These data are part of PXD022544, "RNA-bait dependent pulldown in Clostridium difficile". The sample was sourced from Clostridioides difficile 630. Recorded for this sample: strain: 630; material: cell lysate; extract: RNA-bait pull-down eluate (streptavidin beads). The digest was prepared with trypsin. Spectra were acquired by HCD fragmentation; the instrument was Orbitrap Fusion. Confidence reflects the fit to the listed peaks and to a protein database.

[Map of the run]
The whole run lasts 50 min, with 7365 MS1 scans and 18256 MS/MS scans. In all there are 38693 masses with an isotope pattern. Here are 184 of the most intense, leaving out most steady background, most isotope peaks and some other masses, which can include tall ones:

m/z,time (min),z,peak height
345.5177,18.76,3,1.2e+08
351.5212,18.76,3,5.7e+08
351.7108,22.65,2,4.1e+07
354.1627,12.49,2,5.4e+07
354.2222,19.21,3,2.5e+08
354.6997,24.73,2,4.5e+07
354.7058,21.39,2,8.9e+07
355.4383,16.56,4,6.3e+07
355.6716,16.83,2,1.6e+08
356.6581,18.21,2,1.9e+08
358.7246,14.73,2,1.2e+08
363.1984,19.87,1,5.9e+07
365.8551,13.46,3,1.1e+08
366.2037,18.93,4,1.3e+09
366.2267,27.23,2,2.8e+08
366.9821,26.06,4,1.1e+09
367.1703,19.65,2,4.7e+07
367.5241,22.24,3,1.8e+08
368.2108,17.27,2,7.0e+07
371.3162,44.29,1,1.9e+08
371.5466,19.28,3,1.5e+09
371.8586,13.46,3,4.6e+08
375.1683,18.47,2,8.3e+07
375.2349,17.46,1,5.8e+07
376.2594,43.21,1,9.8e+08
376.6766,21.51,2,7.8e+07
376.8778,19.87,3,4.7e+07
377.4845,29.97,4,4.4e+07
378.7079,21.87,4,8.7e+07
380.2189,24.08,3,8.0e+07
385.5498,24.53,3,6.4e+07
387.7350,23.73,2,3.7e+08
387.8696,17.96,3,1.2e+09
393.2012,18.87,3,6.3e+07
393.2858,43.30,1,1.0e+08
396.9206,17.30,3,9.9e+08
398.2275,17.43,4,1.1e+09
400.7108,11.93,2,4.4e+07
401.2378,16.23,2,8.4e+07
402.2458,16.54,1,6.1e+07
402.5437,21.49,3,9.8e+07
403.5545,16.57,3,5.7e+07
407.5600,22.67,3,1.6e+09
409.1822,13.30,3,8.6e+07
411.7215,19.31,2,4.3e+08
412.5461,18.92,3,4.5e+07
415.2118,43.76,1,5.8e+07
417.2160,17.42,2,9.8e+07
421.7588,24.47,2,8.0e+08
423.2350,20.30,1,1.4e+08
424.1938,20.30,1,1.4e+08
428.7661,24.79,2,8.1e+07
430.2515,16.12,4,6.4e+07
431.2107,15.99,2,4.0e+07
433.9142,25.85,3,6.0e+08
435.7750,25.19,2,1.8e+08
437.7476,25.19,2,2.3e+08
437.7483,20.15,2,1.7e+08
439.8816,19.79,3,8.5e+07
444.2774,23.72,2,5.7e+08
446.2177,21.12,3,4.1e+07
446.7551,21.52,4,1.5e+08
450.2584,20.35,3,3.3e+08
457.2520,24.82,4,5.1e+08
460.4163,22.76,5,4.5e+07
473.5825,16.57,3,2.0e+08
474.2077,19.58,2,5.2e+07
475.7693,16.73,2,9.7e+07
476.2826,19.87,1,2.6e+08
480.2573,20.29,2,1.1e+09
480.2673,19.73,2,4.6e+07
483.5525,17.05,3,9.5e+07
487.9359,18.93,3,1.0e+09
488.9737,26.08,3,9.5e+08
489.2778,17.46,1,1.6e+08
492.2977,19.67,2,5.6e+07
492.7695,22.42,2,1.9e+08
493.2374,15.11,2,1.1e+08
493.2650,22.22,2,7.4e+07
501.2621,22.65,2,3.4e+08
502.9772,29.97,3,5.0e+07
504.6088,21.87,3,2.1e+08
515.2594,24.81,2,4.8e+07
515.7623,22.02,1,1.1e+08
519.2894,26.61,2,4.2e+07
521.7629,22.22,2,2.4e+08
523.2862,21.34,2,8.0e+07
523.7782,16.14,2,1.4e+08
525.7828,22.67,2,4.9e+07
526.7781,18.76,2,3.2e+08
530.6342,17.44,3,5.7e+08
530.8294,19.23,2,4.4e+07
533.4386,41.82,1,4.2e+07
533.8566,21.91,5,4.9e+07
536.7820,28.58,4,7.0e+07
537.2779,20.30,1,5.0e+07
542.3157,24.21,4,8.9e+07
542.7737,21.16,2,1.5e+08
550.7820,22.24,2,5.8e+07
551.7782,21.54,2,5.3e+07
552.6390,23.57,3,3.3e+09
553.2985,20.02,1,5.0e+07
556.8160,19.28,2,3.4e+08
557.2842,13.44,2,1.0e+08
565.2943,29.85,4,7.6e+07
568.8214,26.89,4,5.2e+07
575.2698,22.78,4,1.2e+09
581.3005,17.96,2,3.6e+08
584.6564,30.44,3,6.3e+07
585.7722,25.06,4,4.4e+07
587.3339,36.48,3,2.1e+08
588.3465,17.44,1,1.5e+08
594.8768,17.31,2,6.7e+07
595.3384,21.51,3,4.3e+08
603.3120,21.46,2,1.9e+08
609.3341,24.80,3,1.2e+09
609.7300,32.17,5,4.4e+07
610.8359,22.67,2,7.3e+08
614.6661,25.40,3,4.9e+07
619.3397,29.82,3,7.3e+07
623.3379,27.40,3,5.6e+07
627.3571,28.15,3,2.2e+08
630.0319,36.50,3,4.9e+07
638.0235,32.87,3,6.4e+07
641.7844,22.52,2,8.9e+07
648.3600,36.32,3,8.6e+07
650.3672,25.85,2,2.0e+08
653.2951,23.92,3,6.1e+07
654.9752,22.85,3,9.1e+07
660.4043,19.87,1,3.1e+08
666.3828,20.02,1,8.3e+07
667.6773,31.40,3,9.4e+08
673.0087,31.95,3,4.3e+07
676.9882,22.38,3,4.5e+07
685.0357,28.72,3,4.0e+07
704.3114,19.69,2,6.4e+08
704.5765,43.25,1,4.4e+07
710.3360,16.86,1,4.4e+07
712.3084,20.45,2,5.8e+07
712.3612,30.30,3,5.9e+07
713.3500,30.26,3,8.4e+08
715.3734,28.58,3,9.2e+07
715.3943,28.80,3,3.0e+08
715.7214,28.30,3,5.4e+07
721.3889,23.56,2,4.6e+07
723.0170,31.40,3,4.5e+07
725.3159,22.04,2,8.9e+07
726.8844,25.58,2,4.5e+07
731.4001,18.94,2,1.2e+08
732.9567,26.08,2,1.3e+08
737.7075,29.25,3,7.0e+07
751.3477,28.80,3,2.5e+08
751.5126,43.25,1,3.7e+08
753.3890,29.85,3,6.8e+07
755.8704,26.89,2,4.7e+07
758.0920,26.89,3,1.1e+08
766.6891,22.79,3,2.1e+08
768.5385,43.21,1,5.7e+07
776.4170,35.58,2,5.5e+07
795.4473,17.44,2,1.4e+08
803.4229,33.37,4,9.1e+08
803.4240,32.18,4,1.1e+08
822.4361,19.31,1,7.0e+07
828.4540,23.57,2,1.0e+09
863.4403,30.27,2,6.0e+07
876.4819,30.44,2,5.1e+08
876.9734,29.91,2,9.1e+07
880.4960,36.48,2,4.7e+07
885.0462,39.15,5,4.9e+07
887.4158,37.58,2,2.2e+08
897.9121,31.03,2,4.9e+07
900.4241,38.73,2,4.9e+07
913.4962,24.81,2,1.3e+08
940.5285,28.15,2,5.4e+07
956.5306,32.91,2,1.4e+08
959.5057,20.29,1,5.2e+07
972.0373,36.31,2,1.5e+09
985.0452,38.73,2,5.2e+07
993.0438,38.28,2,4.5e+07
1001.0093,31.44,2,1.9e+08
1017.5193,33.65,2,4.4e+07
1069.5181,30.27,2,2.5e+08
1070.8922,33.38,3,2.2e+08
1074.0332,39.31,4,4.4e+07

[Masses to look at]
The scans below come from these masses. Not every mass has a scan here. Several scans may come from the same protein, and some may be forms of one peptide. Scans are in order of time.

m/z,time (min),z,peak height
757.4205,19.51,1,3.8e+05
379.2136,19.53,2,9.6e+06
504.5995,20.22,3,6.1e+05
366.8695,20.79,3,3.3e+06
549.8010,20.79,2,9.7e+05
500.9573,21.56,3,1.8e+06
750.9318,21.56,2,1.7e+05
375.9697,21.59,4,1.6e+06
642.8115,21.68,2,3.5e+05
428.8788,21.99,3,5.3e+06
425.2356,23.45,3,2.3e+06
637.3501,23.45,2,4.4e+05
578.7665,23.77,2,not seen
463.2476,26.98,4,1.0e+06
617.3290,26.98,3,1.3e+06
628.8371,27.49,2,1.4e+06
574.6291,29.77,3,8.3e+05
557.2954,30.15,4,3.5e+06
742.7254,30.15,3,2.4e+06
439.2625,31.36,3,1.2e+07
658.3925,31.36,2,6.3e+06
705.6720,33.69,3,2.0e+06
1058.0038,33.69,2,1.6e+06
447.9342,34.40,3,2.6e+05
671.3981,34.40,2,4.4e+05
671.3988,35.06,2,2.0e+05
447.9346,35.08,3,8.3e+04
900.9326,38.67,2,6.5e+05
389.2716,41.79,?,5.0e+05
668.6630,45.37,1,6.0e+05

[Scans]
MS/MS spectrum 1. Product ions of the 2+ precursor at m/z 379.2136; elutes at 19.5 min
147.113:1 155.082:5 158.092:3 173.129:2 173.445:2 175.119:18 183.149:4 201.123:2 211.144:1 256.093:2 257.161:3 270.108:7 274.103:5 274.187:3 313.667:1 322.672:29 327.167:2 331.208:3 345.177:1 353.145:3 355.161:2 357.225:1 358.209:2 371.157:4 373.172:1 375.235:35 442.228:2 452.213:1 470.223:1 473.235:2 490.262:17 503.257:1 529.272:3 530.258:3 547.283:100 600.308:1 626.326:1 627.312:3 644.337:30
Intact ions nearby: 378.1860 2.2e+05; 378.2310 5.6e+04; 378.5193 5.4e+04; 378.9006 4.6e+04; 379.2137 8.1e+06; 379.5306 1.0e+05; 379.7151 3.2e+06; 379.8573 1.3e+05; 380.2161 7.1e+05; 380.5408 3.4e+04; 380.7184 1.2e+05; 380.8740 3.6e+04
Peaks accounted for:
* 175.119 = y1 +R
* 274.187 = y2 +V
* 375.235 = y3 +T
* 490.262 = y4 +D
* 547.283 = y5 +G
* 644.337 = y6 +P
* 322.672 = y6++
* 211.144 = b2 +LP
* 158.092 = y1-NH3
* 257.161 = y2-NH3
* 357.225 = y3-H2O
* 358.209 = y3-NH3
* 473.235 = y4-NH3
* 529.272 = y5-H2O
* 530.258 = y5-NH3
* 626.326 = y6-H2O
* 627.312 = y6-NH3
* 313.667 = y6-H2O++
* 183.149 = a2
* 155.082 = int PG
* 173.129 = int TV-CO
* 201.123 = int TV
* 256.093 = int GDT-H2O
* 270.108 = int PGD
* 274.103 = int GDT
* 371.157 = int PGDT
* 373.172 = int GDTV
* 470.223 = int PGDTV
Best candidate: LPGDTVR
Conf.: 99%
Protein: Lon protease (lon, Q180E4)

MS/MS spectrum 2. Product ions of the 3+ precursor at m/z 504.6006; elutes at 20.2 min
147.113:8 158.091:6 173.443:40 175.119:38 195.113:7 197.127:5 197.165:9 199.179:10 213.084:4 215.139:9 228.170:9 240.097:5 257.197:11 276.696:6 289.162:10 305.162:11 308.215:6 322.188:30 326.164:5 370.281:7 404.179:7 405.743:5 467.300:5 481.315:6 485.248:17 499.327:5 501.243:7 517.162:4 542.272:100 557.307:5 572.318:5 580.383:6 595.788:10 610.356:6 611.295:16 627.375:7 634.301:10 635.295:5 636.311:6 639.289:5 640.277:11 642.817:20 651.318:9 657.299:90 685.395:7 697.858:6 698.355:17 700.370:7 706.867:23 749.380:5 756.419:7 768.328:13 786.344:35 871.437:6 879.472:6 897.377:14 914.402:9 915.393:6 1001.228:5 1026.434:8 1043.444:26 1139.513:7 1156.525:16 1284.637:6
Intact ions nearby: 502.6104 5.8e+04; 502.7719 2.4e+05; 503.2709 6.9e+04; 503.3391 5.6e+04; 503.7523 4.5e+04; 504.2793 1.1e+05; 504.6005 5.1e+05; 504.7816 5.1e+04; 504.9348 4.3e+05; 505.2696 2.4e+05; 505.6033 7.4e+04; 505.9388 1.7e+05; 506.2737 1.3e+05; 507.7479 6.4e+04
Peaks accounted for:
* 175.119 = y1 +R
* 322.188 = y2 +F
* 485.248 = y3 +Y
* 542.272 = y4 +G
* 657.299 = y5 +D
* 786.344 = y6 +E
* 914.402 = y7 +Q
* 1043.444 = y8 +E
* 1156.525 = y9 +I
* 1284.637 = y10 +K
* 642.817 = y10++
* 706.867 = y11++ +K
* 228.170 = b2 +VK
* 158.091 = y1-NH3
* 305.162 = y2-NH3
* 639.289 = y5-H2O
* 640.277 = y5-NH3
* 768.328 = y6-H2O
* 897.377 = y7-NH3
* 1139.513 = y9-NH3
* 634.301 = y10-NH3++
* 697.858 = y11-H2O++
* 698.355 = y11-NH3++
* 580.383 = b5-H2O
* 257.197 = int KK
* 370.281 = int KKI
* 499.327 = int KKIE
Best candidate: VKKIEQEDGYFR
Conf.: 99%
Protein: Lon protease (lon, Q180E4)

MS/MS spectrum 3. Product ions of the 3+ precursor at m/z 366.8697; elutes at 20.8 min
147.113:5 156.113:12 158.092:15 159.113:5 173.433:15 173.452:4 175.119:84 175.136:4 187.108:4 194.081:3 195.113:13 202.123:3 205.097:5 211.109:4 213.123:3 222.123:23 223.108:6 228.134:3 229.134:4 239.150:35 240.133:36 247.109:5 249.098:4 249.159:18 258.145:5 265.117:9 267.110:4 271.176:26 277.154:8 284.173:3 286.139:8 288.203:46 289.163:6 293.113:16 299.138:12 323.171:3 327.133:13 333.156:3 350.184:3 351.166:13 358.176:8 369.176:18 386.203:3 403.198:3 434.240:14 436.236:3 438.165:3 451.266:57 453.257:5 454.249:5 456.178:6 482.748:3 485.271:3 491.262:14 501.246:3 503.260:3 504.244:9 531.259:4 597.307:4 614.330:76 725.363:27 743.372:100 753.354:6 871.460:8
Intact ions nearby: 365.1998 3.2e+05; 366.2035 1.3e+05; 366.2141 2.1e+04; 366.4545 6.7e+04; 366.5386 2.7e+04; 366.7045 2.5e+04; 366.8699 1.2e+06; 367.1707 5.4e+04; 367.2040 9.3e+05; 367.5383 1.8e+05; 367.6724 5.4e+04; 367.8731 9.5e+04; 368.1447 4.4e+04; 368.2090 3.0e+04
Peaks accounted for:
* 175.119 = y1 +R
* 288.203 = y2 +L
* 451.266 = y3 +Y
* 614.330 = y4 +Y
* 743.372 = y5 +E
* 871.460 = y6 +K
* 436.236 = y6++
* 228.134 = b2 +VQ
* 485.271 = b4 +KE
* 158.092 = y1-NH3
* 271.176 = y2-NH3
* 434.240 = y3-NH3
* 597.307 = y4-NH3
* 725.363 = y5-H2O
* 491.262 = y7-H2O++
* 211.109 = b2-NH3
* 240.133 = int KE-H2O
* 249.159 = int YL-CO
* 258.145 = int KE
* 265.117 = int EY-CO
* 277.154 = int YL
* 293.113 = int EY
* 299.138 = int YY-CO
* 327.133 = int YY
* 386.203 = int QKE
* 438.165 = int EYY-H2O
* 456.178 = int EYY
Best candidate: VQKEYYLR
Conf.: 99%
Protein: Lon protease (lon, Q180E4)

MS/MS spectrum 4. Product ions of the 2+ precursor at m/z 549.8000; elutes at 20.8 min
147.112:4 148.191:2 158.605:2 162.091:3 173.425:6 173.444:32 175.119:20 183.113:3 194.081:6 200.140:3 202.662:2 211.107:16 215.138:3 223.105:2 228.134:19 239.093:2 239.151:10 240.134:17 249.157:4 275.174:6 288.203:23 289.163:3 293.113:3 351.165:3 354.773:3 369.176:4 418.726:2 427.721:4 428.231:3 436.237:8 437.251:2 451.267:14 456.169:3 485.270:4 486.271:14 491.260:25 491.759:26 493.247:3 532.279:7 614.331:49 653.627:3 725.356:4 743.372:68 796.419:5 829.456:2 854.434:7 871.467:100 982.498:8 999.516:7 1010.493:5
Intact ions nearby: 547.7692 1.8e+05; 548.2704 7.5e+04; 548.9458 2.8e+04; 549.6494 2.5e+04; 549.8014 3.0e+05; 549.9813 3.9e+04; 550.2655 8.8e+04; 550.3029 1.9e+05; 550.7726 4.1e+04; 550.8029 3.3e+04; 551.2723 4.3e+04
The same neutral mass as scan 3, in a different charge state and at about the same time. Shared peaks include scan 3's b4, y1, y2, y3, y4, y5, y6 and y6++.
Peaks accounted for:
* 175.119 = y1 +R
* 288.203 = y2 +L
* 451.267 = y3 +Y
* 614.331 = y4 +Y
* 743.372 = y5 +E
* 871.467 = y6 +K
* 436.237 = y6++
* 999.516 = y7 +Q
* 228.134 = b2 +VQ
* 485.270 = b4 +KE
* 725.356 = y5-H2O
* 854.434 = y6-NH3
* 427.721 = y6-NH3++
* 982.498 = y7-NH3
* 491.260 = y7-H2O++
* 211.107 = b2-NH3
* 200.140 = a2
* 293.113 = int EY
* 491.759 = y7-H2O++ isotope
Best candidate: VQKEYYLR
Conf.: 99%
Protein: Lon protease (lon, Q180E4)

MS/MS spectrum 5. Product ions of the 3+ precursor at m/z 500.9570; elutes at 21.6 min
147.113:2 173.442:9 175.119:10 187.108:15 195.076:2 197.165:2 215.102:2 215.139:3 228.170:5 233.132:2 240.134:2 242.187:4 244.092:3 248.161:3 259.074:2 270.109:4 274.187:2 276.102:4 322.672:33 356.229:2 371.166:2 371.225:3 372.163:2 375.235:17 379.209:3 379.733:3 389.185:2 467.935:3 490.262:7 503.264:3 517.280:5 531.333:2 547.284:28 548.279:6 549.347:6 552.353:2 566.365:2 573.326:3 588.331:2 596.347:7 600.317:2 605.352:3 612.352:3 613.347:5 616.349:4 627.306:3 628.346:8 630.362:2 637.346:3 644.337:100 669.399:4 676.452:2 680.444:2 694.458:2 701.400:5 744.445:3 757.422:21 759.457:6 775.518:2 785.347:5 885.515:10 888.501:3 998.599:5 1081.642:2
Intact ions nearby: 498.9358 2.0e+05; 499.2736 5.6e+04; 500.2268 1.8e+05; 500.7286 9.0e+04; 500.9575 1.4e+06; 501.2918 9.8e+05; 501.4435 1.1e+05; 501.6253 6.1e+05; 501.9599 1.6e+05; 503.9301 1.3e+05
Compared with scan 1, the neutral mass is about 743.44 Da heavier. Shared peaks include scan 1's y1, y2, y3, y4, y5, y6 and y6++.
Peaks accounted for:
* 175.119 = y1 +R
* 274.187 = y2 +V
* 375.235 = y3 +T
* 490.262 = y4 +D
* 547.284 = y5 +G
* 644.337 = y6 +P
* 322.672 = y6++
* 757.422 = y7 +L
* 379.209 = y7++
* 885.515 = y8 +K
* 998.599 = y9 +I
* 573.326 = y10++ +M[Oxidation]
* 637.346 = y11++ +Q
* 701.400 = y12++ +K
* 467.935 = y12+++
* 228.170 = b2 +VK
* 356.229 = b3 +Q
* 503.264 = b4 +M[Oxidation]
* 616.349 = b5 +I
* 744.445 = b6 +K
* 627.306 = y6-NH3
* 1081.642 = y10-CH4SO
* 605.352 = y11-CH4SO++
* 628.346 = y11-H2O++
* 669.399 = y12-CH4SO++
* 552.353 = b5-CH4SO
* 680.444 = b6-CH4SO
* 242.187 = int IK
* 270.109 = int PGD
* 276.102 = int QM[Oxidation]
* 389.185 = int QM[Oxidation]I
* 517.280 = int KQM[Oxidation]I
Best candidate: VKQM[Oxidation]IKLPGDTVR
Conf.: 99%
Protein: Lon protease (lon, Q180E4)

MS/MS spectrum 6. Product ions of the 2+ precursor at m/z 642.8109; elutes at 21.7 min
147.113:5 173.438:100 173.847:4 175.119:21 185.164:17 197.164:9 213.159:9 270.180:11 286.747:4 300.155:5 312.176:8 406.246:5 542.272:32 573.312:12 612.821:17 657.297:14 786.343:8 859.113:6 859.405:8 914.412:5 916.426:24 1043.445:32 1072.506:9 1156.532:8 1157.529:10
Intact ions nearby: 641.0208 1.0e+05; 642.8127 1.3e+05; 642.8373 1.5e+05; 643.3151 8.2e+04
Relative to scan 2, this peptide measures about 227.17 Da lighter. The peaks in common include that scan's y1, y4, y5, y6, y7, y8 and y9.
Peaks accounted for:
* 175.119 = y1 +R
* 542.272 = y4 +GYF
* 657.297 = y5 +D
* 786.343 = y6 +E
* 914.412 = y7 +Q
* 1043.445 = y8 +E
* 1156.532 = y9 +I
* 1157.529 = y9 isotope
Best candidate: KIEQEDGYFR
Conf.: 90%
Protein: Lon protease (lon, Q180E4)

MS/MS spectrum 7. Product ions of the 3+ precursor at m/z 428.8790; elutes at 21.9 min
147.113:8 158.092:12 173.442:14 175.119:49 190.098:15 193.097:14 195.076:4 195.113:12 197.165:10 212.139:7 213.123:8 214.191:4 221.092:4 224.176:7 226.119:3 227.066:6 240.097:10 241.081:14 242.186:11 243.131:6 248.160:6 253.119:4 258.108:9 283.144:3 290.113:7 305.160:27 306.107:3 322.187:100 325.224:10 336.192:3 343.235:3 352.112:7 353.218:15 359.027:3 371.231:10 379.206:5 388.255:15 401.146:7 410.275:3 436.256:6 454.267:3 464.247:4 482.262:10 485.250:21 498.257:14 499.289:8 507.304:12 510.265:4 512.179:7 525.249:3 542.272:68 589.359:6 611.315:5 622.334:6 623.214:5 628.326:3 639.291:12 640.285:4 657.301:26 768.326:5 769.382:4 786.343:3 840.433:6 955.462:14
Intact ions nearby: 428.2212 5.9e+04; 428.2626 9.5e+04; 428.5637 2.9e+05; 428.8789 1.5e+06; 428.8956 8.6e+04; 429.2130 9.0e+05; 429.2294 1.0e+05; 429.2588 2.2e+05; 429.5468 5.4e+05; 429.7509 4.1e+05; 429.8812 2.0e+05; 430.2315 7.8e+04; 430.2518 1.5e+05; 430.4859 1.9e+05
The same neutral mass as scan 6, in a different charge state and at about the same time. Recurring here: scan 6's y1, y4, y5 and y6.
Peaks accounted for:
* 175.119 = y1 +R
* 322.187 = y2 +F
* 485.250 = y3 +Y
* 243.131 = y3++
* 542.272 = y4 +G
* 657.301 = y5 +D
* 786.343 = y6 +E
* 242.186 = b2 +KI
* 371.231 = b3 +E
* 499.289 = b4 +Q
* 628.326 = b5 +E
* 158.092 = y1-NH3
* 305.160 = y2-NH3
* 525.249 = y4-NH3
* 639.291 = y5-H2O
* 768.326 = y6-H2O
* 224.176 = b2-H2O
* 353.218 = b3-H2O
* 482.262 = b4-NH3
* 214.191 = a2
* 343.235 = a3
* 193.097 = int GY-CO
* 221.092 = int GY
* 240.097 = int EQ-H2O
* 258.108 = int EQ
Best candidate: KIEQEDGYFR
Conf.: 99%
Protein: Lon protease (lon, Q180E4)
Likely co-fragmented peptide: ISKDAFDKGFR (3+, m/z 428.56): y3 379.206, y4 507.304, y5 622.334, y7 840.433, y8 955.462

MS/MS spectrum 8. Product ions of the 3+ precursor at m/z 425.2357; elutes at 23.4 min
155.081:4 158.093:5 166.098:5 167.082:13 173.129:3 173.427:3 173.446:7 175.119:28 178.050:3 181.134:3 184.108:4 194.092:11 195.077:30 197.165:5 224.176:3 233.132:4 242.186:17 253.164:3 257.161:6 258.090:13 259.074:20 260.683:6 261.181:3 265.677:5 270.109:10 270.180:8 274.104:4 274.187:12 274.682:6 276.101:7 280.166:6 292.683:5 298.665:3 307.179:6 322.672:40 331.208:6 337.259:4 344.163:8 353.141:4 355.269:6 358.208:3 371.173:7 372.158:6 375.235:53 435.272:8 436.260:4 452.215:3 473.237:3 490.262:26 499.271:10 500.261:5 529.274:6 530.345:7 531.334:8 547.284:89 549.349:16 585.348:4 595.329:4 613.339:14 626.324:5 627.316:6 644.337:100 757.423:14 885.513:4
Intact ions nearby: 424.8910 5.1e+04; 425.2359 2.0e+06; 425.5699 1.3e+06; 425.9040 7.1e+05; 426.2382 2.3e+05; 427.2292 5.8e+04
Compared with scan 5, this peptide measures about 227.16 Da lighter. Recurring here: that scan's y2, y3, y4, y5, y6, y6++, y7 and y8. Shifted by that mass: scan 5's b4 to 276.101 (b2 here).
Peaks accounted for:
* 175.119 = y1 +R
* 274.187 = y2 +V
* 375.235 = y3 +T
* 490.262 = y4 +D
* 547.284 = y5 +G
* 644.337 = y6 +P
* 322.672 = y6++
* 757.423 = y7 +L
* 885.513 = y8 +K
* 276.101 = b2 +QM[Oxidation]
* 158.093 = y1-NH3
* 257.161 = y2-NH3
* 358.208 = y3-NH3
* 473.237 = y4-NH3
* 529.274 = y5-H2O
* 626.324 = y6-H2O
* 627.316 = y6-NH3
* 258.090 = b2-H2O
* 259.074 = b2-NH3
* 371.173 = b3-H2O
* 372.158 = b3-NH3
* 499.271 = b4-H2O
* 613.339 = b5-NH3
* 155.081 = int PG
* 242.186 = int IK
* 270.109 = int PGD
* 274.104 = int GDT
* 355.269 = int IKL
Best candidate: QM[Oxidation]IKLPGDTVR
Conf.: 99%
Protein: Lon protease (lon, Q180E4)

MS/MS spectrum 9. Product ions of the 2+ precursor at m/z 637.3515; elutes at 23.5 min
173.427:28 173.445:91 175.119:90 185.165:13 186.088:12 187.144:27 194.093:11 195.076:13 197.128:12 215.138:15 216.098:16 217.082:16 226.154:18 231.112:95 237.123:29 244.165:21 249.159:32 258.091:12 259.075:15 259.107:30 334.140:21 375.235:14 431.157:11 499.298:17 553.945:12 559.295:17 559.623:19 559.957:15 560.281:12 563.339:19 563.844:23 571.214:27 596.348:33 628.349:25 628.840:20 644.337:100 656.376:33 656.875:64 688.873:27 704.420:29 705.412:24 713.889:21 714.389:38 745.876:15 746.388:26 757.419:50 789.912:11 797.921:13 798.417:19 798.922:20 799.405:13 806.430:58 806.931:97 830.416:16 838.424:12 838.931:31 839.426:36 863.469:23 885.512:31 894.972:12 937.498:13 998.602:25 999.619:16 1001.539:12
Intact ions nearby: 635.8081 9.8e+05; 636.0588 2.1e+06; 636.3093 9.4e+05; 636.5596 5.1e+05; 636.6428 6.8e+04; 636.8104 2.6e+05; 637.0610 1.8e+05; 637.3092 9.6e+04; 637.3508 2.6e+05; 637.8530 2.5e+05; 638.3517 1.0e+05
The same neutral mass as scan 8, in a different charge state and at about the same time. Recurring here: that scan's y1, y3, y6, y7 and y8.
Peaks accounted for:
* 175.119 = y1 +R
* 375.235 = y3 +TV
* 644.337 = y6 +PGD
* 757.419 = y7 +L
* 885.512 = y8 +K
* 998.602 = y9 +I
* 258.091 = b2-H2O
* 259.075 = b2-NH3
* 628.349 = prec-H2O++
* 628.840 = prec-NH3++
Best candidate: QM[Oxidation]IKLPGDTVR
Conf.: 99%
Protein: Lon protease (lon, Q180E4)

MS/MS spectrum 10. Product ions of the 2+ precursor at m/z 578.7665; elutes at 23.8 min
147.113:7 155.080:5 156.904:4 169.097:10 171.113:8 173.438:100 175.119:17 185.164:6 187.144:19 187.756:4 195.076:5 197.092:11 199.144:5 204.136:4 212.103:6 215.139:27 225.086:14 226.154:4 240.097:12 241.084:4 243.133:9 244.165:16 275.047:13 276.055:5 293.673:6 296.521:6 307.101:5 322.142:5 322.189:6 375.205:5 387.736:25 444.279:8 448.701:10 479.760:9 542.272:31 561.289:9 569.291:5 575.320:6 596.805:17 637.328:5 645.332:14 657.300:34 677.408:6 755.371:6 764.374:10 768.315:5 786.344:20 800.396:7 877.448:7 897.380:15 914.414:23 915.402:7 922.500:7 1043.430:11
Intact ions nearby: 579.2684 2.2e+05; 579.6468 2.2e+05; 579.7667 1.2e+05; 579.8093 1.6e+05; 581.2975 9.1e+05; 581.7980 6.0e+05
Compared with scan 6, this peptide measures about 128.09 Da lighter. Recurring here: that scan's y1, y4, y5, y6, y7 and y8.
Peaks accounted for:
* 175.119 = y1 +R
* 322.189 = y2 +F
* 542.272 = y4 +GY
* 657.300 = y5 +D
* 786.344 = y6 +E
* 914.414 = y7 +Q
* 1043.430 = y8 +E
* 243.133 = b2 +IE
* 897.380 = y7-NH3
* 448.701 = y7-H2O++
* 215.139 = a2
Best candidate: IEQEDGYFR
Conf.: 99%
Protein: Lon protease (lon, Q180E4)

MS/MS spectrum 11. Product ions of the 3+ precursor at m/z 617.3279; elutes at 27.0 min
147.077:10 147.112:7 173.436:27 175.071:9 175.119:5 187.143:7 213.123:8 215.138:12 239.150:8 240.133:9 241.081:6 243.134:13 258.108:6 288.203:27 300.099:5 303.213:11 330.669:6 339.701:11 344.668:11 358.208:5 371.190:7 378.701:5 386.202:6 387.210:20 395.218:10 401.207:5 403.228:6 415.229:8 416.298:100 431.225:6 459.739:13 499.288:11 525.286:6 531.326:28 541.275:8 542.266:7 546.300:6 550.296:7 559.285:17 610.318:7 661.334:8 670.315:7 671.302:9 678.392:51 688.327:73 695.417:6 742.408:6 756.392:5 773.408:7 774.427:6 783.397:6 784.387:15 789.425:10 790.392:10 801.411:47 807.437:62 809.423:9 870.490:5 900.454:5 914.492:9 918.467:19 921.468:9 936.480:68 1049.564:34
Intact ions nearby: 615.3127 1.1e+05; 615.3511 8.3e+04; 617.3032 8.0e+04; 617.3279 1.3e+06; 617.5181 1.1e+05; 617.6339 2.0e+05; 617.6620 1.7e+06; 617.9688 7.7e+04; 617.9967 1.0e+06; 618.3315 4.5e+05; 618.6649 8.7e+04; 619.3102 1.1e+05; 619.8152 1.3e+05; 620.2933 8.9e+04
Peaks accounted for:
* 147.112 = y1 +K
* 303.213 = y2 +R
* 416.298 = y3 +I
* 531.326 = y4 +D
* 678.392 = y5 +F
* 339.701 = y5++
* 807.437 = y6 +E
* 936.480 = y7 +E
* 1049.564 = y8 +L
* 525.286 = y8++
* 774.427 = y12++
* 175.071 = b2 +SS
* 431.225 = b4 +QK
* 559.285 = b5 +Q
* 688.327 = b6 +E
* 344.668 = b6++
* 801.411 = b7 +I
* 401.207 = b7++
* 914.492 = b8 +L
* 789.425 = y6-H2O
* 395.218 = y6-H2O++
* 918.467 = y7-H2O
* 459.739 = y7-H2O++
* 541.275 = b5-H2O
* 670.315 = b6-H2O
* 671.302 = b6-NH3
* 783.397 = b7-H2O
* 784.387 = b7-NH3
* 147.077 = a2
* 403.228 = a4
* 215.138 = int EI-CO
* 243.134 = int EI
* 258.108 = int QE
* 371.190 = int QEI
* 386.202 = int KQE
* 499.288 = int KQEI
Best candidate: SSQKQEILEEFDIRK
Conf.: 99%
Protein: Lon protease (lon, Q180E4)

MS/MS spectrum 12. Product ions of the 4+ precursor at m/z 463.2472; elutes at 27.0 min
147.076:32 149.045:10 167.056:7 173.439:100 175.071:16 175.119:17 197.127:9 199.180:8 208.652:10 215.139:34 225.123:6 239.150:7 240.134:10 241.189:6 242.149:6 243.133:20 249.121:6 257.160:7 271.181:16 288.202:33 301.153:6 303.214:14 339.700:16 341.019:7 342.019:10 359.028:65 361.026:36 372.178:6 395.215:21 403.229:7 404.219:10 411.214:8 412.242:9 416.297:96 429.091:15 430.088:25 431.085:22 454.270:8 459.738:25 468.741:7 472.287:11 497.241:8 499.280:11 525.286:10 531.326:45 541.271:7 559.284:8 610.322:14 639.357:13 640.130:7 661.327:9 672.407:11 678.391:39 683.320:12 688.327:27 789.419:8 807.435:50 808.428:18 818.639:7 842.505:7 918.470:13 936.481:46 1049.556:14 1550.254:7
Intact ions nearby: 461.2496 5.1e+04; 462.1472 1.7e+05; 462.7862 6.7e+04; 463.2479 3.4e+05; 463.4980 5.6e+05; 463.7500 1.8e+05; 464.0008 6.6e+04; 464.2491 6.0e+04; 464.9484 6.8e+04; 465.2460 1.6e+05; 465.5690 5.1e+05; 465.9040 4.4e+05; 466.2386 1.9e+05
Same neutral mass as scan 11, at another charge and at about the same time. Recurring here: scan 11's y3, y4, y5, y5++, y6, y7, y8 and y8++.
Peaks accounted for:
* 303.214 = y2 +RK
* 416.297 = y3 +I
* 208.652 = y3++
* 531.326 = y4 +D
* 678.391 = y5 +F
* 339.700 = y5++
* 807.435 = y6 +E
* 404.219 = y6++
* 936.481 = y7 +E
* 468.741 = y7++
* 1049.556 = y8 +L
* 525.286 = y8++
* 175.071 = b2 +SS
* 559.284 = b5 +QKQ
* 688.327 = b6 +E
* 257.160 = y4-H2O++
* 789.419 = y6-H2O
* 395.215 = y6-H2O++
* 918.470 = y7-H2O
* 459.738 = y7-H2O++
* 541.271 = b5-H2O
* 147.076 = a2
* 215.139 = int EI-CO
* 225.123 = int EI-H2O
* 243.133 = int EI
* 372.178 = int LEE
Best candidate: SSQKQEILEEFDIRK
Conf.: 99%
Protein: Lon protease (lon, Q180E4)

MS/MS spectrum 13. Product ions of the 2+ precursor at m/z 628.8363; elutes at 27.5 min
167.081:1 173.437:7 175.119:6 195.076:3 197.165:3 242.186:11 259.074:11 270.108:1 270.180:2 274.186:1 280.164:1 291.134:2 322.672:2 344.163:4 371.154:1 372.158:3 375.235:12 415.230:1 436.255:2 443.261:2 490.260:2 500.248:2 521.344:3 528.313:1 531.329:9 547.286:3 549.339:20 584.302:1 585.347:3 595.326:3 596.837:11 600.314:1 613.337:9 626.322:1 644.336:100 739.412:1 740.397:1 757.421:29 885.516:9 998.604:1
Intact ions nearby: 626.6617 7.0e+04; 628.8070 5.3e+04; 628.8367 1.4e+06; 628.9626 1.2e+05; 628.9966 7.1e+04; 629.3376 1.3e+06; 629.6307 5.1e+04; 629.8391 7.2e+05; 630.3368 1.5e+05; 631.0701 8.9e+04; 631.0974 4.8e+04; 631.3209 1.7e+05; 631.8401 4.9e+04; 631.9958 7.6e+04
Relative to scan 8, the neutral mass is about 17.03 Da lighter. Shared peaks include scan 8's y2, y3, y4, y5, y6, y6++, y7 and y8. Shifted by that mass: that scan's b2 to 259.074.
Peaks accounted for:
* 175.119 = y1 +R
* 274.186 = y2 +V
* 375.235 = y3 +T
* 490.260 = y4 +D
* 547.286 = y5 +G
* 644.336 = y6 +P
* 322.672 = y6++
* 757.421 = y7 +L
* 885.516 = y8 +K
* 443.261 = y8++
* 998.604 = y9 +I
* 259.074 = b2 +[Gln->pyro-Glu]-QM[Oxidation]
* 372.158 = b3 +I
* 613.337 = b5 +KL
* 626.322 = y6-H2O
* 739.412 = y7-H2O
* 740.397 = y7-NH3
* 195.076 = b2-CH4SO
* 436.255 = b4-CH4SO
* 549.339 = b5-CH4SO
* 595.326 = b5-H2O
* 344.163 = a3
* 585.347 = a5
* 596.837 = prec-CH4SO++
* 242.186 = int IK
* 270.108 = int PGD
* 371.154 = int PGDT
Best candidate: [Gln->pyro-Glu]-QM[Oxidation]IKLPGDTVR
Conf.: 99%
Protein: Lon protease (lon, Q180E4)

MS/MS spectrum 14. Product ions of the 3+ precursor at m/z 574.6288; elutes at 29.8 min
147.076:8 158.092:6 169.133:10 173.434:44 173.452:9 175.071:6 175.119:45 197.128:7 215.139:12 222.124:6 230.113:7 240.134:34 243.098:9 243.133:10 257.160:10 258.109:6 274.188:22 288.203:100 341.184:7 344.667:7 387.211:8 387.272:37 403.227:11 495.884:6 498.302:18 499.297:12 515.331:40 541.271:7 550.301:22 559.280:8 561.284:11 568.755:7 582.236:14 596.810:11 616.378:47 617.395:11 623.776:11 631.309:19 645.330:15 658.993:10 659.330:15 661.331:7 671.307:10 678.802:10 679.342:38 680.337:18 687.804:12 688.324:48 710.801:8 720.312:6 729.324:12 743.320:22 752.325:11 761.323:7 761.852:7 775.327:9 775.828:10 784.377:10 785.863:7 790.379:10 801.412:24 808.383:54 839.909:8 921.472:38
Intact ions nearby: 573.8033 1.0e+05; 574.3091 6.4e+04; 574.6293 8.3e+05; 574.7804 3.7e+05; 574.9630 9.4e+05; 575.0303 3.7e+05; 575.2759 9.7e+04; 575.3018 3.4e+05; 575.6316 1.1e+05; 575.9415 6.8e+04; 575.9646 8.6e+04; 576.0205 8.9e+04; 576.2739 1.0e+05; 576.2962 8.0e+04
Compared with scan 12, this peptide measures about 128.10 Da lighter. Shared peaks include scan 12's b2, b5 and b6. Moved by the same mass: that scan's y2 to 175.119 (y1 here), y3 to 288.203 (y2 here), y4 to 403.227 (y3 here), y5 to 550.301 (y4 here), y6 to 679.342 (y5 here).
Peaks accounted for:
* 175.119 = y1 +R
* 288.203 = y2 +I
* 403.227 = y3 +D
* 550.301 = y4 +F
* 679.342 = y5 +E
* 808.383 = y6 +E
* 921.472 = y7 +L
* 175.071 = b2 +SS
* 559.280 = b5 +QKQ
* 688.324 = b6 +E
* 344.667 = b6++
* 801.412 = b7 +I
* 158.092 = y1-NH3
* 661.331 = y5-H2O
* 790.379 = y6-H2O
* 541.271 = b5-H2O
* 671.307 = b6-NH3
* 784.377 = b7-NH3
* 147.076 = a2
* 215.139 = int EI-CO
* 230.113 = int QE-CO
* 243.133 = int EI
* 257.160 = int QK
* 258.109 = int QE
Best candidate: SSQKQEILEEFDIR
Conf.: 99%
Protein: Lon protease (lon, Q180E4)

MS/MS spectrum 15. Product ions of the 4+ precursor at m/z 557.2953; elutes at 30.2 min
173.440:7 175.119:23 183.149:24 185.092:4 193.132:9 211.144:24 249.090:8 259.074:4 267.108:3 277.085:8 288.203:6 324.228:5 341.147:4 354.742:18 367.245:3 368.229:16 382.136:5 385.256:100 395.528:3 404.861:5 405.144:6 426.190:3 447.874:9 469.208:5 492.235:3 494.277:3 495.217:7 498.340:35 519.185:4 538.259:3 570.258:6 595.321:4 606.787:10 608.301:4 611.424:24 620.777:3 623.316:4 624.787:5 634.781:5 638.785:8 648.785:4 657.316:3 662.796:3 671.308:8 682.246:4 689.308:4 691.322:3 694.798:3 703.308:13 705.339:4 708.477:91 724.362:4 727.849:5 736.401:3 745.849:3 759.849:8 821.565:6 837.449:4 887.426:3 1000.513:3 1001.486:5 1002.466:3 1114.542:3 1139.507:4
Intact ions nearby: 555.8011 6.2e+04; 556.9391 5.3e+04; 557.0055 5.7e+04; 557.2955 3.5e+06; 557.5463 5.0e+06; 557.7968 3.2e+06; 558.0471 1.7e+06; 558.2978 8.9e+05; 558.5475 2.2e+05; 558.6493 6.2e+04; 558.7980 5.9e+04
Peaks accounted for:
* 175.119 = y1 +R
* 288.203 = y2 +L
* 385.256 = y3 +P
* 193.132 = y3++
* 498.340 = y4 +I
* 611.424 = y5 +L
* 708.477 = y6 +P
* 354.742 = y6++
* 821.565 = y7 +L
* 277.085 = b2 +M[Oxidation]E
* 405.144 = b3 +Q
* 519.185 = b4 +N
* 682.246 = b5 +Y
* 1139.507 = b9
* 570.258 = b9++
* 638.785 = b10++ +H
* 426.190 = b10+++
* 703.308 = b11++ +E
* 469.208 = b11+++
* 759.849 = b12++ +L
* 367.245 = y3-H2O
* 368.229 = y3-NH3
* 259.074 = b2-H2O
* 341.147 = b3-CH4SO
* 694.798 = b11-NH3++
* 249.090 = a2
* 183.149 = int LP-CO
* 211.144 = int LP
* 267.108 = int HE
* 324.228 = int LPL
* 382.136 = int DHE
* 495.217 = int IDHE
Best candidate: M[Oxidation]EQNYTKIDHELPLIPLR
Conf.: 99%
Protein: Lon protease (lon, Q180E4)

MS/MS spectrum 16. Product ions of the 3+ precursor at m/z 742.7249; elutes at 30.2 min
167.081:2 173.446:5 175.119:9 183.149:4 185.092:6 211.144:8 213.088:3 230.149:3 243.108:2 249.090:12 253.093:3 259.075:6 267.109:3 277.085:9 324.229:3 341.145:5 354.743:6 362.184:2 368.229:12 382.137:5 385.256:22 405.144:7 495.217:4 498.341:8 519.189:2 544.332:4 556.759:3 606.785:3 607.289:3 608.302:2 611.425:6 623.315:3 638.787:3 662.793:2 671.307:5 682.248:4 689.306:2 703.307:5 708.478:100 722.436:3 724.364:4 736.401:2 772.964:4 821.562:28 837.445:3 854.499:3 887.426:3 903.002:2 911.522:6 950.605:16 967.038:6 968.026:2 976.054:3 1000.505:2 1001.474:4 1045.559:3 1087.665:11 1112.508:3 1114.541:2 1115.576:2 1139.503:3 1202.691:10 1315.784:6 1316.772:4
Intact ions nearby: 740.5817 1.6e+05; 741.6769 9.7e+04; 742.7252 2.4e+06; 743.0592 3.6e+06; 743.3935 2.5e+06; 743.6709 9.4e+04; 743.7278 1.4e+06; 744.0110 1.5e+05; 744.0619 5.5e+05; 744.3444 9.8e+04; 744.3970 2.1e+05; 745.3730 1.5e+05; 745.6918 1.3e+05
Same neutral mass as scan 15, in a different charge state and at about the same time. Recurring here: scan 15's b11++, y1, y3, y4, y5, y6, y6++ and y7.
Peaks accounted for:
* 175.119 = y1 +R
* 385.256 = y3 +PL
* 498.341 = y4 +I
* 611.425 = y5 +L
* 708.478 = y6 +P
* 354.743 = y6++
* 821.562 = y7 +L
* 950.605 = y8 +E
* 1087.665 = y9 +H
* 544.332 = y9++
* 1202.691 = y10 +D
* 1315.784 = y11 +I
* 722.436 = y12++ +K
* 772.964 = y13++ +T
* 854.499 = y14++ +Y
* 911.522 = y15++ +N
* 277.085 = b2 +M[Oxidation]E
* 405.144 = b3 +Q
* 519.189 = b4 +N
* 682.248 = b5 +Y
* 1139.503 = b9
* 638.787 = b10++ +H
* 703.307 = b11++ +E
* 368.229 = y3-NH3
* 903.002 = y15-NH3++
* 967.038 = y16-NH3++
* 213.088 = b2-CH4SO
* 259.075 = b2-H2O
* 341.145 = b3-CH4SO
* 249.090 = a2
* 183.149 = int LP-CO
* 211.144 = int LP
* 230.149 = int TK
* 243.108 = int QN
* 253.093 = int DH
* 267.109 = int HE
* 324.229 = int LPL
* 382.137 = int DHE
* 495.217 = int IDHE
Best candidate: M[Oxidation]EQNYTKIDHELPLIPLR
Conf.: 99%
Protein: Lon protease (lon, Q180E4)

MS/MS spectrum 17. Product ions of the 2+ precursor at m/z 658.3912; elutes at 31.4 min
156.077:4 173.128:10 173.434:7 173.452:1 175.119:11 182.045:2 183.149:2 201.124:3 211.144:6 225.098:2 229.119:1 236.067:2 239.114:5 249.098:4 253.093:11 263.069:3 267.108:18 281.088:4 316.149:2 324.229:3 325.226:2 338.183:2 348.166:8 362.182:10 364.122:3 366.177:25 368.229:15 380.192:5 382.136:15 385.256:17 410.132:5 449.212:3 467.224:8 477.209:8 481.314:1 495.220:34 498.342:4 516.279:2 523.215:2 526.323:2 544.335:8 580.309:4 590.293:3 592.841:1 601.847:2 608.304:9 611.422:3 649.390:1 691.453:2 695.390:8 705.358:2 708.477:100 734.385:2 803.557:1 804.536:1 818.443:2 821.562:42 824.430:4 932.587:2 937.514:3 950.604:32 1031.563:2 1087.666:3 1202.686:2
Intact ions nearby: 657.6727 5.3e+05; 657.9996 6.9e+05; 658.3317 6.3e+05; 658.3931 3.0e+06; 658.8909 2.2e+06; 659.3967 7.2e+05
Against scan 15, the neutral mass is about 910.38 Da lighter. The peaks in common include scan 15's y1, y3, y4, y5, y6 and y7. Moved by the same mass: that scan's b9 to 229.119 (b2 here).
Peaks accounted for:
* 175.119 = y1 +R
* 385.256 = y3 +PL
* 498.342 = y4 +I
* 611.422 = y5 +L
* 708.477 = y6 +P
* 821.562 = y7 +L
* 950.604 = y8 +E
* 1087.666 = y9 +H
* 544.335 = y9++
* 1202.686 = y10 +D
* 601.847 = y10++
* 229.119 = b2 +ID
* 366.177 = b3 +H
* 495.220 = b4 +E
* 608.304 = b5 +L
* 705.358 = b6 +P
* 818.443 = b7 +L
* 368.229 = y3-NH3
* 481.314 = y4-NH3
* 691.453 = y6-NH3
* 804.536 = y7-NH3
* 932.587 = y8-H2O
* 592.841 = y10-H2O++
* 348.166 = b3-H2O
* 477.209 = b4-H2O
* 590.293 = b5-H2O
* 201.124 = a2
* 338.183 = a3
* 467.224 = a4
* 580.309 = a5
* 649.390 = prec-H2O++
* 183.149 = int LP-CO
* 211.144 = int LP
* 225.098 = int DH-CO
* 239.114 = int HE-CO
* 249.098 = int HE-H2O
* 253.093 = int DH
* 267.108 = int HE
* 324.229 = int LPL
* 362.182 = int HEL-H2O
* 380.192 = int HEL
* 382.136 = int DHE
Best candidate: IDHELPLIPLR
Conf.: 99%
Protein: Lon protease (lon, Q180E4)

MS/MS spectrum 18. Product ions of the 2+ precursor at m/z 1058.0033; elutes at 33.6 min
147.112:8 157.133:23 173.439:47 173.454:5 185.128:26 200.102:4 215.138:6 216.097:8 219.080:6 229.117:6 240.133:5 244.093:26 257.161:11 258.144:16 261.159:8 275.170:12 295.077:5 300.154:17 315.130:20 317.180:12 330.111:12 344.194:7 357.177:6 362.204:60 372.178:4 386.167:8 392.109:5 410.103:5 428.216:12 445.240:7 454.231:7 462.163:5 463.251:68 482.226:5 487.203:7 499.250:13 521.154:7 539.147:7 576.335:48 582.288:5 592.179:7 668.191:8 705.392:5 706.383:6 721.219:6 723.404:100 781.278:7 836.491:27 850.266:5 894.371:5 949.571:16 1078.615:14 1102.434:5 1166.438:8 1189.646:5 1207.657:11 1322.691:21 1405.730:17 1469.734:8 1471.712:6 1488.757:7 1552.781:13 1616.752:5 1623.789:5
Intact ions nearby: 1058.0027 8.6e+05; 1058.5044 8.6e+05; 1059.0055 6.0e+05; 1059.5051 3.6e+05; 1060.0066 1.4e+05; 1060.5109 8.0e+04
Peaks accounted for:
* 147.112 = y1 +K
* 275.170 = y2 +Q
* 362.204 = y3 +S
* 463.251 = y4 +T
* 576.335 = y5 +L
* 723.404 = y6 +F
* 836.491 = y7 +I
* 949.571 = y8 +L
* 1078.615 = y9 +E
* 1207.657 = y10 +E
* 1322.691 = y11 +D
* 1469.734 = y12 +M[Oxidation]
* 1616.752 = y13 +M[Oxidation]
* 185.128 = b2 +AL
* 300.154 = b3 +D
* 428.216 = b4 +Q
* 499.250 = b5 +A
* 1166.438 = b10
* 257.161 = y2-H2O
* 258.144 = y2-NH3
* 344.194 = y3-H2O
* 445.240 = y4-H2O
* 705.392 = y6-H2O
* 706.383 = y6-NH3
* 1189.646 = y10-H2O
* 1405.730 = y12-CH4SO
* 1623.789 = y14-CH4SO
* 482.226 = b5-NH3
* 582.288 = b6-CH4SO
* 1102.434 = b10-CH4SO
* 157.133 = a2
* 200.102 = int QA
* 215.138 = int LT
* 216.097 = int SQ
* 219.080 = int AM[Oxidation]
* 229.117 = int LD
* 244.093 = int DQ
* 261.159 = int IF
* 295.077 = int M[Oxidation]M[Oxidation]
* 315.130 = int DQA
* 357.177 = int LDQ
* 372.178 = int EEL
* 410.103 = int M[Oxidation]M[Oxidation]D
* 462.163 = int DQAM[Oxidation]
* 487.203 = int DEEL
* 521.154 = int M[Oxidation]DEE
* 539.147 = int M[Oxidation]M[Oxidation]DE
Best candidate: ALDQAM[Oxidation]M[Oxidation]DEELIFLTSQK
Conf.: 99%
Protein: Lon protease (lon, Q180E4)

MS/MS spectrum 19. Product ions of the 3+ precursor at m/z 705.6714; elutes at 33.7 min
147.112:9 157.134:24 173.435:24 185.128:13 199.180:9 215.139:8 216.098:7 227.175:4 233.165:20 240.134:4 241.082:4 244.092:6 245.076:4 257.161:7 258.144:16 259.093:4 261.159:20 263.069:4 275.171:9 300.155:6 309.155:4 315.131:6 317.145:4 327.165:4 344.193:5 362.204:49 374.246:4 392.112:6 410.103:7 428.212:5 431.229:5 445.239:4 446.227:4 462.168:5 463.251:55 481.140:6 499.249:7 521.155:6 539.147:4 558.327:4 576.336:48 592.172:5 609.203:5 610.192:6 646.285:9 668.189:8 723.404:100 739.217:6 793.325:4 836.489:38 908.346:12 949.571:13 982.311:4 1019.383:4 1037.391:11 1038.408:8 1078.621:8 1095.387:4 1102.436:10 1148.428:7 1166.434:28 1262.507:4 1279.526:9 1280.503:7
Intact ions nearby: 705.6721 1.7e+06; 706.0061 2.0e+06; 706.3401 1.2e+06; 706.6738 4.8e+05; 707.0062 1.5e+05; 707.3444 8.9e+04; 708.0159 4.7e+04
The same neutral mass as scan 18, in a different charge state and at about the same time. Recurring here: that scan's y2, y3, y4, y5, y6, y7, y8 and y9.
Peaks accounted for:
* 147.112 = y1 +K
* 275.171 = y2 +Q
* 362.204 = y3 +S
* 463.251 = y4 +T
* 576.336 = y5 +L
* 723.404 = y6 +F
* 836.489 = y7 +I
* 949.571 = y8 +L
* 1078.621 = y9 +E
* 185.128 = b2 +AL
* 300.155 = b3 +D
* 428.212 = b4 +Q
* 499.249 = b5 +A
* 646.285 = b6 +M[Oxidation]
* 793.325 = b7 +M[Oxidation]
* 908.346 = b8 +D
* 1037.391 = b9 +E
* 1166.434 = b10 +E
* 1279.526 = b11 +L
* 257.161 = y2-H2O
* 258.144 = y2-NH3
* 344.193 = y3-H2O
* 445.239 = y4-H2O
* 446.227 = y4-NH3
* 558.327 = y5-H2O
* 1019.383 = b9-H2O
* 1102.436 = b10-CH4SO
* 1148.428 = b10-H2O
* 157.134 = a2
* 199.180 = int LI-CO
* 215.139 = int LT
* 216.098 = int SQ
* 227.175 = int LI
* 233.165 = int IF-CO
* 241.082 = int EE-H2O
* 244.092 = int DQ
* 245.076 = int DE
* 259.093 = int EE
* 261.159 = int IF
* 263.069 = int M[Oxidation]D
* 315.131 = int DQA
* 317.145 = int TSQ
* 374.246 = int LIF
* 392.112 = int M[Oxidation]DE
* 410.103 = int M[Oxidation]M[Oxidation]D
* 462.168 = int DQAM[Oxidation]
* 481.140 = int AM[Oxidation]M[Oxidation]D
* 521.155 = int M[Oxidation]DEE
* 539.147 = int M[Oxidation]M[Oxidation]DE
Best candidate: ALDQAM[Oxidation]M[Oxidation]DEELIFLTSQK
Conf.: 99%
Protein: Lon protease (lon, Q180E4)

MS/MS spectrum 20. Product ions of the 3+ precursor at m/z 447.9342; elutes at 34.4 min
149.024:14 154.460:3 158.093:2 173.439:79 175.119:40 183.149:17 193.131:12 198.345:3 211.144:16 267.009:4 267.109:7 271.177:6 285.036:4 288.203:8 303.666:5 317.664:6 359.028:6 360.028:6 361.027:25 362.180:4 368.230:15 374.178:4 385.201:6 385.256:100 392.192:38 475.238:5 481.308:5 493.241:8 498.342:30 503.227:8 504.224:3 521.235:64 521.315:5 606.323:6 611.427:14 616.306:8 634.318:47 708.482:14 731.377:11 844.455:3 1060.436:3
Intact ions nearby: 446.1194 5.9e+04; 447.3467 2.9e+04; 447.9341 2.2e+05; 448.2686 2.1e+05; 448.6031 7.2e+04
Against scan 17, this peptide measures about 26.01 Da heavier. Recurring here: that scan's y1, y3, y4, y5 and y6. Moved by the same mass: that scan's b3 to 392.192, b4 to 521.235, b5 to 634.318, b6 to 731.377, b7 to 844.455.
Peaks accounted for:
* 175.119 = y1 +R
* 288.203 = y2 +L
* 385.256 = y3 +P
* 193.131 = y3++
* 498.342 = y4 +I
* 611.427 = y5 +L
* 708.482 = y6 +P
* 392.192 = b3 +[Delta:H(2)C(2)]-IDH
* 521.235 = b4 +E
* 634.318 = b5 +L
* 317.664 = b5++
* 731.377 = b6 +P
* 844.455 = b7 +L
* 158.093 = y1-NH3
* 271.177 = y2-NH3
* 368.230 = y3-NH3
* 481.308 = y4-NH3
* 374.178 = b3-H2O
* 503.227 = b4-H2O
* 616.306 = b5-H2O
* 493.241 = a4
* 606.323 = a5
* 183.149 = int LP-CO
* 211.144 = int LP
* 267.109 = int HE
Best candidate: [Delta:H(2)C(2)]-IDHELPLIPLR
Conf.: 85%
Protein: Lon protease (lon, Q180E4)

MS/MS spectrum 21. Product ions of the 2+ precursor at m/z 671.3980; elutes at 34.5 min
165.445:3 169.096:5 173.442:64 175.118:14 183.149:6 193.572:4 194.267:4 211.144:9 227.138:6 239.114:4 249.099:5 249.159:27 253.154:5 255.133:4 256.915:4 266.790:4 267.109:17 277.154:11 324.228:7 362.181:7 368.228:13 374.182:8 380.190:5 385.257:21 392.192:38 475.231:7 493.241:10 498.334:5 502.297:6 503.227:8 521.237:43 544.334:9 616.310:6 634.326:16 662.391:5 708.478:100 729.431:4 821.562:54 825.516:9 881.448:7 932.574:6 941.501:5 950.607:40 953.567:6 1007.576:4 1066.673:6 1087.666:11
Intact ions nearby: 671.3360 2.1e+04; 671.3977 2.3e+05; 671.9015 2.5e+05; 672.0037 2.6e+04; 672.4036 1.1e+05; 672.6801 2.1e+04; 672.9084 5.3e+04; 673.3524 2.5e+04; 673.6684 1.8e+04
The same neutral mass as scan 20, in a different charge state and at about the same time. The peaks in common include that scan's b3, b4, b5, y1, y3, y4 and y6.
Peaks accounted for:
* 175.118 = y1 +R
* 385.257 = y3 +PL
* 498.334 = y4 +I
* 708.478 = y6 +PL
* 821.562 = y7 +L
* 950.607 = y8 +E
* 1087.666 = y9 +H
* 544.334 = y9++
* 255.133 = b2 +[Delta:H(2)C(2)]-ID
* 392.192 = b3 +H
* 521.237 = b4 +E
* 634.326 = b5 +L
* 368.228 = y3-NH3
* 374.182 = b3-H2O
* 503.227 = b4-H2O
* 616.310 = b5-H2O
* 227.138 = a2
* 493.241 = a4
* 662.391 = prec-H2O++
* 183.149 = int LP-CO
* 211.144 = int LP
* 239.114 = int HE-CO
* 249.099 = int HE-H2O
* 267.109 = int HE
* 324.228 = int LPL
Best candidate: [Delta:H(2)C(2)]-IDHELPLIPLR
Conf.: 85%
Protein: Lon protease (lon, Q180E4)

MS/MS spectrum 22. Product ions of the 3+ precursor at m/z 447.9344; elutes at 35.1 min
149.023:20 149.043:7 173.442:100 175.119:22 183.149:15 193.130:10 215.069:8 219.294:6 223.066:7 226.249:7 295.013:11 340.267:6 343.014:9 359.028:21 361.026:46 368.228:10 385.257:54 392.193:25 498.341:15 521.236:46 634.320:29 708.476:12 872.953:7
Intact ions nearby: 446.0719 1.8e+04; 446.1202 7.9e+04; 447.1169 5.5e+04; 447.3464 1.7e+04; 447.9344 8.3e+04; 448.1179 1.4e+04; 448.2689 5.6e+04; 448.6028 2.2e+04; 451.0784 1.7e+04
Same neutral mass as scan 21, at another charge. The peaks in common include scan 21's b3, b4, b5, y1, y3, y4 and y6.
Peaks accounted for:
* 175.119 = y1 +R
* 385.257 = y3 +PL
* 193.130 = y3++
* 498.341 = y4 +I
* 708.476 = y6 +PL
* 392.193 = b3 +[Delta:H(2)C(2)]-IDH
* 521.236 = b4 +E
* 634.320 = b5 +L
* 368.228 = y3-NH3
Best candidate: [Delta:H(2)C(2)]-IDHELPLIPLR
Conf.: 85%
Protein: Lon protease (lon, Q180E4)

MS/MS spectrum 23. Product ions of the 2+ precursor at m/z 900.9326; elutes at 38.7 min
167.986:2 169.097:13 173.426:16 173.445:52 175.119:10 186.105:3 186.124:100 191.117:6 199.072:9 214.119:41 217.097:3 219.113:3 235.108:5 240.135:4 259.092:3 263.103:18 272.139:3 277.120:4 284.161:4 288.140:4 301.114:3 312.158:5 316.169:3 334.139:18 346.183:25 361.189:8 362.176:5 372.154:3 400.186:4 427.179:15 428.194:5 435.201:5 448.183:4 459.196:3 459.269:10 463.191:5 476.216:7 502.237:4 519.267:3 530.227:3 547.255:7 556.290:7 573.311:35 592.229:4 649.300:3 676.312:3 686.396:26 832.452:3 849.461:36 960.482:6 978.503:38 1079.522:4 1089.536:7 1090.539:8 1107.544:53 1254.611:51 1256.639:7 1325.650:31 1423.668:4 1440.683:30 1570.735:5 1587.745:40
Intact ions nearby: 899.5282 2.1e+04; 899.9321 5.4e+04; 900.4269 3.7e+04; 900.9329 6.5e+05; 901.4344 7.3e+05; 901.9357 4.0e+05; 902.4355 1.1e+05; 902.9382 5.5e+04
Peaks accounted for:
* 175.119 = y1 +R
* 346.183 = y3 +GN
* 459.269 = y4 +I
* 573.311 = y5 +N
* 686.396 = y6 +I
* 849.461 = y7 +Y
* 978.503 = y8 +E
* 1107.544 = y9 +E
* 1254.611 = y10 +F
* 1325.650 = y11 +A
* 1440.683 = y12 +D
* 1587.745 = y13 +F
* 214.119 = b2 +NV
* 361.189 = b3 +F
* 476.216 = b4 +D
* 547.255 = b5 +A
* 272.139 = y2-NH3
* 556.290 = y5-NH3
* 960.482 = y8-H2O
* 1089.536 = y9-H2O
* 1423.668 = y12-NH3
* 1570.735 = y13-NH3
* 459.196 = b4-NH3
* 530.227 = b5-NH3
* 676.312 = b6-H2O
* 186.124 = a2
* 191.117 = int AF-CO
* 219.113 = int AF
* 235.108 = int FD-CO
* 259.092 = int EE
* 263.103 = int FD
* 277.120 = int FE
* 334.139 = int FDA
* 1090.539 = y9-H2O isotope
Best candidate: NVFDAFEEYINIGNR
Conf.: 99%
Protein: Lon protease (lon, Q180E4)

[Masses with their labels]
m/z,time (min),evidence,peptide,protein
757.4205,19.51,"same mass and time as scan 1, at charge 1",LPGDTVR,lon
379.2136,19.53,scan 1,LPGDTVR,lon
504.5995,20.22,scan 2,VKKIEQEDGYFR,lon
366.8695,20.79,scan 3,VQKEYYLR,lon
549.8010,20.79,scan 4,VQKEYYLR,lon
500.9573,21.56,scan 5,VKQM[Oxidation]IKLPGDTVR,lon
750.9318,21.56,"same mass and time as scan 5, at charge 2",VKQM[Oxidation]IKLPGDTVR,lon
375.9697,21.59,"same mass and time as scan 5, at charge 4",VKQM[Oxidation]IKLPGDTVR,lon
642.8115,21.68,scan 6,KIEQEDGYFR,lon
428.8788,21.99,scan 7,KIEQEDGYFR,lon
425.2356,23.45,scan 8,QM[Oxidation]IKLPGDTVR,lon
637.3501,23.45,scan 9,QM[Oxidation]IKLPGDTVR,lon
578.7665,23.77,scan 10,IEQEDGYFR,lon
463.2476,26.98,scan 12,SSQKQEILEEFDIRK,lon
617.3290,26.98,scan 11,SSQKQEILEEFDIRK,lon
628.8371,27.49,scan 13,[Gln->pyro-Glu]-QM[Oxidation]IKLPGDTVR,lon
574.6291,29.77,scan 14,SSQKQEILEEFDIR,lon
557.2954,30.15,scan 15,M[Oxidation]EQNYTKIDHELPLIPLR,lon
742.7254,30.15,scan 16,M[Oxidation]EQNYTKIDHELPLIPLR,lon
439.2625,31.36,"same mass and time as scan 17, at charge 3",IDHELPLIPLR,lon
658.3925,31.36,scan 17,IDHELPLIPLR,lon
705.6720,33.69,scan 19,ALDQAM[Oxidation]M[Oxidation]DEELIFLTSQK,lon
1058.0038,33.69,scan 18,ALDQAM[Oxidation]M[Oxidation]DEELIFLTSQK,lon
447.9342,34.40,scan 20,[Delta:H(2)C(2)]-IDHELPLIPLR,lon
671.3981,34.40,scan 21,[Delta:H(2)C(2)]-IDHELPLIPLR,lon
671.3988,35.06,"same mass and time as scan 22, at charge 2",[Delta:H(2)C(2)]-IDHELPLIPLR,lon
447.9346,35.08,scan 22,[Delta:H(2)C(2)]-IDHELPLIPLR,lon
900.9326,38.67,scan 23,NVFDAFEEYINIGNR,lon
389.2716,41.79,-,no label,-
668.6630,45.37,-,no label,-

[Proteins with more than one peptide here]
- Scans 1, 2, 3, 4, 5, 6, 7, 8, 9, 10, 11, 12, 13, 14, 15, 16, 17, 18, 19, 20, 21, 22 and 23: 13 peptides of Lon protease (lon, Q180E4). These scans cover residues 1-18, 40-57, 78-90, 101-112, 139-153, 183-197 and 230-237 of its 787 residues.